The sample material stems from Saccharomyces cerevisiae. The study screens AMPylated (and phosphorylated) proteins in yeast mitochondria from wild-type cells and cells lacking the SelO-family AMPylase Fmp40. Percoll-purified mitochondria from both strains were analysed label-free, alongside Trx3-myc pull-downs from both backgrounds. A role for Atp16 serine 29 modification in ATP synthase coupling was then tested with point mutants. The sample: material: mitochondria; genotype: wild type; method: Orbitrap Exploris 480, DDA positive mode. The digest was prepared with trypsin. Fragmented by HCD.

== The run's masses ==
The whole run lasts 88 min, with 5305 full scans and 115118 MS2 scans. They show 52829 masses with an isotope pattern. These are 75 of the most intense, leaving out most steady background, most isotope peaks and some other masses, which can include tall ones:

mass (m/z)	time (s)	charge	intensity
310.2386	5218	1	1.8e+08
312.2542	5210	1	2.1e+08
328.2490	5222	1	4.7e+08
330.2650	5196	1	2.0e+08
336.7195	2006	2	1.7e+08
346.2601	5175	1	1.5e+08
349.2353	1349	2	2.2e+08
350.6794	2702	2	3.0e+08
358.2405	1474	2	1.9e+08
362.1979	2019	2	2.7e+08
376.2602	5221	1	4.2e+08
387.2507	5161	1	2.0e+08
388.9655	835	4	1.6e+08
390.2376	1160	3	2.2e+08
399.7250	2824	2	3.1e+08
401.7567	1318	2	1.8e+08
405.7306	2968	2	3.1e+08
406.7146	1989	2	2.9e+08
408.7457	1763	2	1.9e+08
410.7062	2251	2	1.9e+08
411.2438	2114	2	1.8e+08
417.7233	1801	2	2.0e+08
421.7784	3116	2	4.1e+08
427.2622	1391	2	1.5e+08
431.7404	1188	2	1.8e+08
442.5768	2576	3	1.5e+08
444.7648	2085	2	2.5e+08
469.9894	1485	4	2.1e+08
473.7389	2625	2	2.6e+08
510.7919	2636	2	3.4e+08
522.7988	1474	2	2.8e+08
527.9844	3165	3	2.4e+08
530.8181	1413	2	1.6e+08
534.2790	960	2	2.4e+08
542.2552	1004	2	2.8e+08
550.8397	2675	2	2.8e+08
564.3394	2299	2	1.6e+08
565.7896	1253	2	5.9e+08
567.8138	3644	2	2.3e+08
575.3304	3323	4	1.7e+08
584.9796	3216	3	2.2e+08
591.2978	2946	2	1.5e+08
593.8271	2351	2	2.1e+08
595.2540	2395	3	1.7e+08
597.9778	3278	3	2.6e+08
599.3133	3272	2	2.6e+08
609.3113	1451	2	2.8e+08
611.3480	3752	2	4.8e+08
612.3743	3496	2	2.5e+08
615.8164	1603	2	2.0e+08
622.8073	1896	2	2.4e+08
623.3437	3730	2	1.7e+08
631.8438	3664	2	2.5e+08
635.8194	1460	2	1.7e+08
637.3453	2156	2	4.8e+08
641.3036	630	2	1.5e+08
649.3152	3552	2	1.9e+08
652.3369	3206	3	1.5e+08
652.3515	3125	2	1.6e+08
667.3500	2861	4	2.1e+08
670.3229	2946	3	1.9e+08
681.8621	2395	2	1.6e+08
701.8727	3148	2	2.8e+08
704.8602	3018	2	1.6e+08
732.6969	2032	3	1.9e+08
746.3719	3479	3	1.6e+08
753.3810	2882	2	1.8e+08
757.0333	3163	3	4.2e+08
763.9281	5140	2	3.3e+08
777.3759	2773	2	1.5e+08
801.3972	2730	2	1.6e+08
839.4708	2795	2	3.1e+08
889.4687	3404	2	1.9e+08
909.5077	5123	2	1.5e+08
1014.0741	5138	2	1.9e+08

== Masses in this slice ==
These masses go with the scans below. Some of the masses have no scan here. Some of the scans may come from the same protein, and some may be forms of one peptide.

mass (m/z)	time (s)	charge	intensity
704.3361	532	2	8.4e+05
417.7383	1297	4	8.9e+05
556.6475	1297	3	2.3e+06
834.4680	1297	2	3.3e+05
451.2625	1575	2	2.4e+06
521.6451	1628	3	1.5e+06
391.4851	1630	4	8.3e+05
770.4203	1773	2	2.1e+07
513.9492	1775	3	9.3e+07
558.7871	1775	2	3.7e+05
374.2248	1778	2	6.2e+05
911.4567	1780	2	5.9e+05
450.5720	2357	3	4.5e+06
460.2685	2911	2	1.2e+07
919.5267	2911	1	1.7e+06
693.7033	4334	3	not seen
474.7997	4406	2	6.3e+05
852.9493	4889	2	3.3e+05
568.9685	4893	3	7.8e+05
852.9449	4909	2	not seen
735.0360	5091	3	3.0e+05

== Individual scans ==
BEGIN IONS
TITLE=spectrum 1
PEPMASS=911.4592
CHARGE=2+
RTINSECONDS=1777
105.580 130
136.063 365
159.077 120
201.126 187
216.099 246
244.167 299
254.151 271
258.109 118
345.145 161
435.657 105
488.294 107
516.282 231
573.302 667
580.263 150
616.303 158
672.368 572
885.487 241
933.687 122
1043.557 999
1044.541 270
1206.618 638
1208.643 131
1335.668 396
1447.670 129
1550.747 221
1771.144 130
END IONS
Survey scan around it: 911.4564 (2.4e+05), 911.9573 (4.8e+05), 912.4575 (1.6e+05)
Labelled peaks: y2 at 244.167, y5 at 516.282, y6 at 573.302, y7 at 672.368, y9 at 885.487, y11 at 1043.557, y12 at 1206.618, y13 at 1335.668, y15 at 1550.747, b2 at 159.077, b6 at 616.303, b3-H2O at 254.151, b15-NH3 at 1447.670, int(SI) at 201.126, int(SQ) at 216.099, int(QE) at 258.109, int(SQE) at 345.145
Call: ASISQEYGTNVVGGTNPK
Match confidence: firm

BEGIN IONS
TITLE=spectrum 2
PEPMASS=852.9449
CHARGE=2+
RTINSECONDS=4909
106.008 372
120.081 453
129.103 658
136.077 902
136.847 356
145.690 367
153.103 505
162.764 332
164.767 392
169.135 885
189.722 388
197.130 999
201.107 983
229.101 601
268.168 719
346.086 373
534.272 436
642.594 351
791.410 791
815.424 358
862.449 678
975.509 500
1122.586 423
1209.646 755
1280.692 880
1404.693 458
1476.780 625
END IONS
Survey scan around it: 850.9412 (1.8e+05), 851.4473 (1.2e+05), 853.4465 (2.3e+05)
Labelled peaks: y5 at 534.272, y8 at 791.410, y9 at 862.449, y11 at 1122.586, y12 at 1209.646, y13 at 1280.692, y15 at 1476.780, b2 at 229.101, y1-H2O at 129.103, a2 at 201.107, int(PV-CO) at 169.135, int(PV) at 197.130, int(PVA) at 268.168, immonium F at 120.081
Call: PMPVASFIAGTVAGQMK
Match confidence: good

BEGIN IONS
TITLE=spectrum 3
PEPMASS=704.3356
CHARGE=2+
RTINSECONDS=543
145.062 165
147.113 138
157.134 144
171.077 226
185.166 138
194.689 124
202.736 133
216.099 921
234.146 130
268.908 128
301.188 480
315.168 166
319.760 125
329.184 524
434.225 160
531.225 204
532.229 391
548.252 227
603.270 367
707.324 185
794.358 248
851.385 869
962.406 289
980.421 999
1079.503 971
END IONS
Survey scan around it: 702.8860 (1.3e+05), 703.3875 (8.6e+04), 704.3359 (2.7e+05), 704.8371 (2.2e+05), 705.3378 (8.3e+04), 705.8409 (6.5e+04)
Labelled peaks: y1 at 147.113, y2 at 234.146, y4 at 434.225, y7 at 707.324, y8 at 794.358, y9 at 851.385, y10 at 980.421, y11 at 1079.503, b2 at 145.062, b3 at 216.099, b4 at 329.184, y5-NH3 at 532.229, y10-H2O at 962.406, a4 at 301.188
Call: SGAIVEGSGTDAESK
Match confidence: firm

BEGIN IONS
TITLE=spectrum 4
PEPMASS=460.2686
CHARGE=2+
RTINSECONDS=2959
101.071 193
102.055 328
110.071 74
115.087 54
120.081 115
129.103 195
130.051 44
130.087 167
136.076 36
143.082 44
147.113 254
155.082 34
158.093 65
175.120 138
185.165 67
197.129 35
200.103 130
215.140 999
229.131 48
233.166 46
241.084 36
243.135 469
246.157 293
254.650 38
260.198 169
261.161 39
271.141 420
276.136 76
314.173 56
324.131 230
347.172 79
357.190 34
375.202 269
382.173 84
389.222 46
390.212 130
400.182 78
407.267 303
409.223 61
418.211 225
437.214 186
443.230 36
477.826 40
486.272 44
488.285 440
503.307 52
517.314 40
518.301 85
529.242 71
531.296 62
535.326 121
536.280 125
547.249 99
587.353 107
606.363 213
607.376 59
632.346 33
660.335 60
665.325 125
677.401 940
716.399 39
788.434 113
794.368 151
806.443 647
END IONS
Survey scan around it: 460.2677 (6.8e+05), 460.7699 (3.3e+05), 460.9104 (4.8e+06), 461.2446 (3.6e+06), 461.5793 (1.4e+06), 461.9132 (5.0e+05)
Labelled peaks: y1 at 147.113, y2 at 260.198, y3 at 407.267, y4 at 535.326, y5 at 606.363, y6 at 677.401, y7 at 806.443, b2 at 243.135, b3 at 314.173, b6 at 660.335, y1-H2O at 129.103, y1-NH3 at 130.087, y4-H2O at 517.314, y4-NH3 at 518.301, y7-H2O at 788.434, a2 at 215.140, a6 at 632.346, int(AA-CO) at 115.087, int(AA) at 143.082, int(AQ) at 200.103, int(FL-CO) at 233.166, int(FL) at 261.161, int(AAQ) at 271.141, int(QF) at 276.136, int(AQF) at 347.172, int(QFL) at 389.222, int(EAAQ) at 400.182, int(AAQF) at 418.211, immonium Q at 101.071, immonium E at 102.055, immonium F at 120.081
Call: IEAAQFLK
Match confidence: firm

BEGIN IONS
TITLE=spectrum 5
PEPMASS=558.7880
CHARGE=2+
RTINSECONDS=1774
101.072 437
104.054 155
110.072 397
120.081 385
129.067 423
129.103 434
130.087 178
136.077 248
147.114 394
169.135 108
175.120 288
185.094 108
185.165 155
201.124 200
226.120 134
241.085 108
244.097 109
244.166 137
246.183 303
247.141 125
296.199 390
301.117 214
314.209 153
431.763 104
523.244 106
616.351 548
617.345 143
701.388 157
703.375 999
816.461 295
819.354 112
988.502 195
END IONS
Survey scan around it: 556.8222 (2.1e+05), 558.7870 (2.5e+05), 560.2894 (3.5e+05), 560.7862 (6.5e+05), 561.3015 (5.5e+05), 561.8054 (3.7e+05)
Labelled peaks: -
Call: unknown

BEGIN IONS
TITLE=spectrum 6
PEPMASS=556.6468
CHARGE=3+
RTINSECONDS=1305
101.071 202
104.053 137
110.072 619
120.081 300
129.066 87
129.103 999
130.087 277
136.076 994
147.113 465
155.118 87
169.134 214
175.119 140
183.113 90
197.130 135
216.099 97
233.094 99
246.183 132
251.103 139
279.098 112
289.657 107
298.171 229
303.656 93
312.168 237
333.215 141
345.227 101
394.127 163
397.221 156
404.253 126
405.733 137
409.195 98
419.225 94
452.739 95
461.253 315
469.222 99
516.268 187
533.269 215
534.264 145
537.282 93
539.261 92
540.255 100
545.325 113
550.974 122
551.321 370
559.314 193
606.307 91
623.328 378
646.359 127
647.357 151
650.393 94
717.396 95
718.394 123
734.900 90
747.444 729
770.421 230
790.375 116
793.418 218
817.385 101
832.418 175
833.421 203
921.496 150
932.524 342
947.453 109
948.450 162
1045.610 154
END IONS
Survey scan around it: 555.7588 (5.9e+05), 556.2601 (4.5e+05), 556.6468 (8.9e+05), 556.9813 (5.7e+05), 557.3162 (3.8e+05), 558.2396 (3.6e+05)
Labelled peaks: y1 at 147.113, y2 at 246.183, y3 at 333.215, y4 at 404.253, y5 at 551.321, y6 at 650.393, y7 at 747.444, y9 at 932.524, y10 at 1045.610, y14(2+) at 734.900, y15(2+) at 770.421, b6 at 623.328, b6(2+) at 312.168, b8(2+) at 397.221, b9 at 921.496, b9(2+) at 461.253, b11(2+) at 559.314, y1-H2O at 129.103, y1-NH3 at 130.087, b2-NH3 at 183.113, b6-NH3 at 606.307, b6-NH3(2+) at 303.656, b9-NH3(2+) at 452.739, precursor-NH3(3+) at 550.974, int(AG) at 129.066, int(PV-CO) at 169.134, int(PV) at 197.130, immonium Q at 101.071, immonium H at 110.072, immonium F at 120.081
Call: KAGQTHLGQPVFASVK
Match confidence: firm

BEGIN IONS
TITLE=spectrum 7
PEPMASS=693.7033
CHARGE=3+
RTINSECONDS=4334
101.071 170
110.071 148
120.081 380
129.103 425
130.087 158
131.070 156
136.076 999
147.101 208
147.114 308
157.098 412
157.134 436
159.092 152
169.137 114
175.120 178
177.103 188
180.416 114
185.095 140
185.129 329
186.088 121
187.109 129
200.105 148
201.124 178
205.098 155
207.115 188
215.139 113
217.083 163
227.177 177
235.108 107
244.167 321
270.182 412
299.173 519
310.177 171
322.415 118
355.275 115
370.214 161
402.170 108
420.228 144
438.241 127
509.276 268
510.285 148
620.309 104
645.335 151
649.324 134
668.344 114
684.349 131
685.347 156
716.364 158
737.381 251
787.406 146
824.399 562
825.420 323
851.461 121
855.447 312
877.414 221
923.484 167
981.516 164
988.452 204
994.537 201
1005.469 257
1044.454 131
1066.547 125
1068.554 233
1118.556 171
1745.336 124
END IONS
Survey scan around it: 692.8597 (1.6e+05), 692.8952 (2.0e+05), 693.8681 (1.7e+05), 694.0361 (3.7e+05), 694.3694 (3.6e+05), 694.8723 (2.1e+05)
Labelled peaks: y1 at 147.114, y2 at 310.177, y3 at 438.241, y4 at 509.276, y6 at 737.381, y7 at 824.399, y8 at 923.484, y9 at 994.537, y16(2+) at 855.447, b2 at 185.129, b3 at 299.173, b4 at 370.214, b9 at 851.461, y1-H2O at 129.103, y1-NH3 at 130.087, y3-H2O at 420.228, b11-NH3 at 1068.554, a2 at 157.134, immonium Q at 101.071, immonium Y at 136.076
Call: AINAPPSTVYAAVSEVAQYK
Match confidence: firm

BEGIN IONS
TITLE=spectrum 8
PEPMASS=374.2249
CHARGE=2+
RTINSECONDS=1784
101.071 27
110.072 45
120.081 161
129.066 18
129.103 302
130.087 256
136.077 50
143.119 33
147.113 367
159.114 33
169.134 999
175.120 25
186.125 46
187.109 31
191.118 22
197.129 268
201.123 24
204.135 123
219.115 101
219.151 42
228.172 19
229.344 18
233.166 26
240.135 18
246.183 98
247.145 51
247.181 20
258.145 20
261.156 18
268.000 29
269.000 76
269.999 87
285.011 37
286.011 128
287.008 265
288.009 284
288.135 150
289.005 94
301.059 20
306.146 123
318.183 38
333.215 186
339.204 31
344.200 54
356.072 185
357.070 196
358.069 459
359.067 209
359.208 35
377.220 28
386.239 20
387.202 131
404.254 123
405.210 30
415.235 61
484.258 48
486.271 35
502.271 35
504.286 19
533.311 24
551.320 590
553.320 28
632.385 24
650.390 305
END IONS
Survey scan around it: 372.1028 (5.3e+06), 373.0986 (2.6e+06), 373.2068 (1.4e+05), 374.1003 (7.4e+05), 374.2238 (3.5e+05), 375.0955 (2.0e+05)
Relative to scan 6, this peptide measures about 920.48 Da lighter. Shared peaks include that scan's y1, y2, y3, y4, y5 and y6.
Labelled peaks: y1 at 147.113, y2 at 246.183, y3 at 333.215, y4 at 404.254, y5 at 551.320, y6 at 650.390, b2 at 197.129, b3 at 344.200, b4 at 415.235, b5 at 502.271, y1-H2O at 129.103, y1-NH3 at 130.087, y2-H2O at 228.172, y4-H2O at 386.239, y5-H2O at 533.311, y6-H2O at 632.385, b5-H2O at 484.258, a2 at 169.134, int(SV-CO) at 159.114, int(SV) at 187.109, int(FA-CO) at 191.118, int(FA) at 219.115, int(VF-CO) at 219.151, int(ASV-H2O) at 240.135, int(VF) at 247.145, int(ASV) at 258.145, int(FAS-H2O) at 288.135, int(FAS) at 306.146, int(VFA) at 318.183, immonium F at 120.081
Call: PVFASVK
Match confidence: firm

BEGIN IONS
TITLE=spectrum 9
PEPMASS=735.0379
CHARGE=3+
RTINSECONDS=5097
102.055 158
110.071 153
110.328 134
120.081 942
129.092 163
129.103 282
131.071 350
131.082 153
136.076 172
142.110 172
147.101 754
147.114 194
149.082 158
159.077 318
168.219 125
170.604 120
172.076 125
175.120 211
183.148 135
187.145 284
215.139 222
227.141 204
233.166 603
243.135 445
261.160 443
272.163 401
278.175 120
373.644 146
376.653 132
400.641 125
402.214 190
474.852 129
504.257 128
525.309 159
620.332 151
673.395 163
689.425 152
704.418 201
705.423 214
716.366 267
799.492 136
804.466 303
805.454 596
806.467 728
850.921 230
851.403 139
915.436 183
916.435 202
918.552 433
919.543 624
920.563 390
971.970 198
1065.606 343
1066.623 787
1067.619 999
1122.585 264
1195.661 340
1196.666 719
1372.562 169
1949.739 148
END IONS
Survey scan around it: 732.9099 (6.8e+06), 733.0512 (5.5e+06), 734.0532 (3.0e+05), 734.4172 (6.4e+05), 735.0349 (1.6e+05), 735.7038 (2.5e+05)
Labelled peaks: y1 at 147.114, y3(2+) at 131.082, y7 at 673.395, y16(2+) at 850.921, y17(2+) at 915.436, y18(2+) at 971.970, b2 at 261.160, y1-H2O at 129.103, y5-H2O(2+) at 243.135, y8-NH3(2+) at 402.214, a2 at 233.166, immonium E at 102.055, immonium F at 120.081
Call: LFLEDETTEGIIM[Oxidation]LGEIGGK with a sodium ion in place of a proton (+21.982 Da); the site is not settled
Match confidence: tentative

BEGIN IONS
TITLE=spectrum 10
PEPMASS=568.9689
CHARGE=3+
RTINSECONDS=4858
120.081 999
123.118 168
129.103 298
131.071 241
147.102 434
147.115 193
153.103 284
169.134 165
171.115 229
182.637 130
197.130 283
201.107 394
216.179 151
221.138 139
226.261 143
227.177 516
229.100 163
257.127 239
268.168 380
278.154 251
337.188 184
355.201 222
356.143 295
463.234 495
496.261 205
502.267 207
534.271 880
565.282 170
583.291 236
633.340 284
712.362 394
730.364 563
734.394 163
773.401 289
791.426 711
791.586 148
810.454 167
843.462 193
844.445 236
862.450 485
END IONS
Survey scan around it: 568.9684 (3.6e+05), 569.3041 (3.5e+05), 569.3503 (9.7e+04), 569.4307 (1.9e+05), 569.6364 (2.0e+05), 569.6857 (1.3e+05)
Same neutral mass as scan 2, in a different charge state. The peaks in common include scan 2's b2, y5 and y9.
Labelled peaks: y1 at 147.115, y2 at 278.154, y4 at 463.234, y5 at 534.271, y6 at 633.340, y7 at 734.394, y9 at 862.450, b2 at 229.100, b5 at 496.261, b6 at 583.291, b7 at 730.364, y1-H2O at 129.103, y8-H2O at 773.401, y9-H2O at 844.445, b6-H2O at 565.282, b7-H2O at 712.362, a2 at 201.107, int(PV-CO) at 169.134, int(VA) at 171.115, int(PV) at 197.130, int(AGQ) at 257.127, int(PVA) at 268.168, int(PVAS) at 355.201, int(PVASF) at 502.267, immonium F at 120.081
Call: PMPVASFIAGTVAGQMK
Match confidence: firm

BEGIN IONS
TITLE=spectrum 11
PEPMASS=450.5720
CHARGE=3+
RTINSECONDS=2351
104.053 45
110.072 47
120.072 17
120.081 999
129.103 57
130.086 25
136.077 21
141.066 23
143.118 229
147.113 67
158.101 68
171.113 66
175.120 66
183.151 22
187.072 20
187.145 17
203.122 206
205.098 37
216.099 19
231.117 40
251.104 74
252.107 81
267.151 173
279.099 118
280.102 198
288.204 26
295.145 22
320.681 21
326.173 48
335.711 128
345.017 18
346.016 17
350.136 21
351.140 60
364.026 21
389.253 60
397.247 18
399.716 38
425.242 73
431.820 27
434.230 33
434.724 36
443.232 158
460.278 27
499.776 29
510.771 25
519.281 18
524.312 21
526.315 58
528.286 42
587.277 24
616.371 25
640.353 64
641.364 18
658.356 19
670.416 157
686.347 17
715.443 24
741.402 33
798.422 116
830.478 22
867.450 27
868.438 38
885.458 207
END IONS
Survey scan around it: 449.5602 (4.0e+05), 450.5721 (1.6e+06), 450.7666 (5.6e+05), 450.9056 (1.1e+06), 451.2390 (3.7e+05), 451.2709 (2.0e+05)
Labelled peaks: y1 at 175.120, y2 at 288.204, y3 at 389.253, y4 at 526.315, y5 at 640.353, y5(2+) at 320.681, y6 at 741.402, y7 at 798.422, y7(2+) at 399.716, y8 at 885.458, y8(2+) at 443.232, y9(2+) at 499.776, y10(2+) at 528.286, b2 at 295.145, y8-H2O at 867.450, y8-NH3 at 868.438, y8-H2O(2+) at 434.230, y10-H2O(2+) at 519.281, a2 at 267.151, int(GL-CO) at 143.118, int(GL) at 171.113, int(FG) at 205.098, int(TN) at 216.099, immonium H at 110.072, immonium F at 120.081
Call: FFGLSGTNHTIR
Match confidence: firm

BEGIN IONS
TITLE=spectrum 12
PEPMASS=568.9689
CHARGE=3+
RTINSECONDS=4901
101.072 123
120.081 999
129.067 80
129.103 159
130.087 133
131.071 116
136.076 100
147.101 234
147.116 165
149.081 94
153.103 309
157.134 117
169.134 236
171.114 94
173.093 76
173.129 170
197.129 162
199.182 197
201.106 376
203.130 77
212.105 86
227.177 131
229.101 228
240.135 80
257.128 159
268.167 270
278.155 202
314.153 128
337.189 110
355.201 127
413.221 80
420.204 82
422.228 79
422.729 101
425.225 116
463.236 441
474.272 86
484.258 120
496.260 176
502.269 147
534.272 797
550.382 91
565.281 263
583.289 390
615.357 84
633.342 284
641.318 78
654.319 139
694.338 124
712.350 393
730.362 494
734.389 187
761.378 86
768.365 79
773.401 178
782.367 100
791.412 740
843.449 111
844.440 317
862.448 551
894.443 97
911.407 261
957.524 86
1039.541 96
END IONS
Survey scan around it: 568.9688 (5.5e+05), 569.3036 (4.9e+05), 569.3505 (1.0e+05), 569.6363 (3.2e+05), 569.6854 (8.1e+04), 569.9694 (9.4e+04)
Same precursor as scan 10. Shared peaks include that scan's b7, y1, y2, y4, y5, y6, y7 and y9.
Labelled peaks: y1 at 147.116, y2 at 278.155, y4 at 463.236, y5 at 534.272, y6 at 633.342, y7 at 734.389, y8 at 791.412, y9 at 862.448, b2 at 229.101, b4 at 425.225, b5 at 496.260, b6 at 583.289, b7 at 730.362, b8 at 843.449, y1-H2O at 129.103, y1-NH3 at 130.087, y8-H2O at 773.401, y9-H2O at 844.440, y10-H2O at 957.524, b6-H2O at 565.281, b7-H2O at 712.350, a2 at 201.106, int(AG) at 129.067, int(PV-CO) at 169.134, int(VA) at 171.114, int(PV) at 197.129, int(AGQ) at 257.128, int(PVA) at 268.167, int(PVAS) at 355.201, int(PVASF) at 502.269, int(PVASFI) at 615.357, immonium Q at 101.072, immonium F at 120.081
Call: PMPVASFIAGTVAGQMK
Match confidence: firm

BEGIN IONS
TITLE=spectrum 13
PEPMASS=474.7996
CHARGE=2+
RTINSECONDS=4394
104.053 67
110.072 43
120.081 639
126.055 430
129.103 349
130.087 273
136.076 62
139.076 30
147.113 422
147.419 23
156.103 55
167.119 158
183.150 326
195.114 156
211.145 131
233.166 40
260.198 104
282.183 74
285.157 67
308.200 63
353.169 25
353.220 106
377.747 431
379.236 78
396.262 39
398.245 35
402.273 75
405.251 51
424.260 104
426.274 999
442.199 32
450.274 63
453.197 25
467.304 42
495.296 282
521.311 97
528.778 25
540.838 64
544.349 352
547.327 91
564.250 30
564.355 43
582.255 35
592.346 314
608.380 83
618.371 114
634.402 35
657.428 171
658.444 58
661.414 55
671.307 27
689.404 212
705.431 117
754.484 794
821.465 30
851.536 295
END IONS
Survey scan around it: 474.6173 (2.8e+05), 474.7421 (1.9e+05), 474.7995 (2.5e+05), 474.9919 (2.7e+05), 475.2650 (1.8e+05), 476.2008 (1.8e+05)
Labelled peaks: y1 at 147.113, y2 at 260.198, y4 at 402.273, y6 at 544.349, y7 at 657.428, y8 at 754.484, y8(2+) at 377.747, y9 at 851.536, y9(2+) at 426.274, b2 at 195.114, b4 at 405.251, b6 at 547.327, b7 at 618.371, b8 at 689.404, y1-H2O at 129.103, y1-NH3 at 130.087, a2 at 167.119, int(PI-CO) at 183.150, int(PI) at 211.145, int(PIA) at 282.183, int(AAAA) at 285.157, int(PPI) at 308.200, int(PIAA) at 353.220, int(PPIA) at 379.236, int(PIAAA) at 424.260, int(PPIAA) at 450.274, int(PIAAAA) at 495.296, int(PPIAAA) at 521.311
Call: PPPIAAAAIK
Match confidence: firm

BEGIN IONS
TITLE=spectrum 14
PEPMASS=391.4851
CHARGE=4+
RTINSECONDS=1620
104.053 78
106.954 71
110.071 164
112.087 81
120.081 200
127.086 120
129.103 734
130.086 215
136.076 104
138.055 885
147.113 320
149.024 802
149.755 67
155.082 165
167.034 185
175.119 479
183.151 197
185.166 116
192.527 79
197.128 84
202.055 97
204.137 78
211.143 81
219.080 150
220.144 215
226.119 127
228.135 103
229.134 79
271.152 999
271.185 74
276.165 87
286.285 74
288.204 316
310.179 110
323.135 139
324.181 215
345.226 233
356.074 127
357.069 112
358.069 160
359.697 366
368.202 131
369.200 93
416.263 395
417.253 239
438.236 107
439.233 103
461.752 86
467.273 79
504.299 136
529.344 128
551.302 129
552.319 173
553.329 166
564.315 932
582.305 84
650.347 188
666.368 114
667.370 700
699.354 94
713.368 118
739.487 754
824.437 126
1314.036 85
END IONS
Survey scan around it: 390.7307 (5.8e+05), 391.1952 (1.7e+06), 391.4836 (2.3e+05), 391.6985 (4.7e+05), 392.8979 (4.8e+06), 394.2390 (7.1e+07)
Labelled peaks: y1 at 175.119, y2 at 288.204, y3 at 345.226, y4 at 416.263, y5 at 529.344, y7 at 739.487, b2 at 271.152, b3 at 368.202, b4 at 467.273, b5 at 582.305, b7 at 824.437, immonium R-NH3 at 112.087
Call: RNPVDNKPLIAGLR
Match confidence: firm

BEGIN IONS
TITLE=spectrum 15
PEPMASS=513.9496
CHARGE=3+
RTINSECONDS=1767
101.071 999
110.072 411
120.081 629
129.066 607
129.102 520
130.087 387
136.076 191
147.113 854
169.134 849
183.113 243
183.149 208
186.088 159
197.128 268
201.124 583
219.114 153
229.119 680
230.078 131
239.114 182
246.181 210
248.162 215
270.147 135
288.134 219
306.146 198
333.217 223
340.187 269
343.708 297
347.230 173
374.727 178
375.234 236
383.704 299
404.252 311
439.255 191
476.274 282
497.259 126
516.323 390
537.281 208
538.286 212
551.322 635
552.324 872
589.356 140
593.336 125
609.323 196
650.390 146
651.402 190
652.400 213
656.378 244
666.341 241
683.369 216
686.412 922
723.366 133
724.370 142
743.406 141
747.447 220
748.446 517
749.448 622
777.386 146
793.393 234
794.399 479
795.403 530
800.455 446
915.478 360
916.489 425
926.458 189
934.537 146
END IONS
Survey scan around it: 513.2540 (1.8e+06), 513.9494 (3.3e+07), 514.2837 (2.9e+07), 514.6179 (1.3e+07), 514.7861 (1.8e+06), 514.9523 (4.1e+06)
Against scan 6, the neutral mass is about 128.09 Da lighter. Recurring here: that scan's y1, y2, y3, y4, y5, y6 and y7. Shifted by that mass: scan 6's b9 to 793.393 (b8 here).
Labelled peaks: y1 at 147.113, y2 at 246.181, y3 at 333.217, y4 at 404.252, y5 at 551.322, y6 at 650.390, y7 at 747.447, b2 at 129.066, b8 at 793.393, y1-H2O at 129.102, y1-NH3 at 130.087, b3-H2O at 239.114, a2 at 101.071, int(FAS-H2O) at 288.134, int(FAS) at 306.146, immonium H at 110.072, immonium F at 120.081
Call: AGQTHLGQPVFASVK
Match confidence: firm

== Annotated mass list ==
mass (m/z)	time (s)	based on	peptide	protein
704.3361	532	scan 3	SGAIVEGSGTDAESK	LSC1
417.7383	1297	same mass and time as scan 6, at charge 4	KAGQTHLGQPVFASVK	LSC1
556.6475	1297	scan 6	KAGQTHLGQPVFASVK	LSC1
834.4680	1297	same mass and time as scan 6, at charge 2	KAGQTHLGQPVFASVK	LSC1
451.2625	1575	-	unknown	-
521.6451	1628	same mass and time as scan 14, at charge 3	RNPVDNKPLIAGLR	COQ10
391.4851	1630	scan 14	RNPVDNKPLIAGLR	COQ10
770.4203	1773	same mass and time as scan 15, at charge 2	AGQTHLGQPVFASVK	LSC1
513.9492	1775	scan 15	AGQTHLGQPVFASVK	LSC1
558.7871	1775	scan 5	unknown	-
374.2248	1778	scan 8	PVFASVK	LSC1
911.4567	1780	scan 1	ASISQEYGTNVVGGTNPK	LSC1
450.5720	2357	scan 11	FFGLSGTNHTIR	COQ10
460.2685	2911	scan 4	IEAAQFLK	LSC1
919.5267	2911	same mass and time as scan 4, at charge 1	IEAAQFLK	LSC1
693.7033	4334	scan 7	AINAPPSTVYAAVSEVAQYK	COQ10
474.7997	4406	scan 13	PPPIAAAAIK	LSC1
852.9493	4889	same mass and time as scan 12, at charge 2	PMPVASFIAGTVAGQMK	LSC1
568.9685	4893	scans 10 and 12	PMPVASFIAGTVAGQMK	LSC1
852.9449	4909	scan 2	PMPVASFIAGTVAGQMK	LSC1
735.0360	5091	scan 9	LFLEDETTEGIIM[Oxidation]LGEIGGK with a sodium ion in place of a proton (+21.982 Da) (unlocalised) (only a guess)	LSC1, if the peptide is right

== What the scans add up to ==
- Scans 1, 2, 3, 4, 6, 8, 10, 12, 13 and 15: 8 peptides of Succinate--CoA ligase [ADP-forming] subunit alpha, mitochondrial (LSC1, P53598). These scans cover residues 53-86, 102-111, 246-253, 262-278 and 285-299 of its 329 residues. Scan 9 may belong here too.
- Scans 7, 11 and 14: 3 peptides of Coenzyme Q-binding protein COQ10, mitochondrial (COQ10, Q08058). These scans cover residues 31-42, 51-70 and 84-97 of its 207 residues.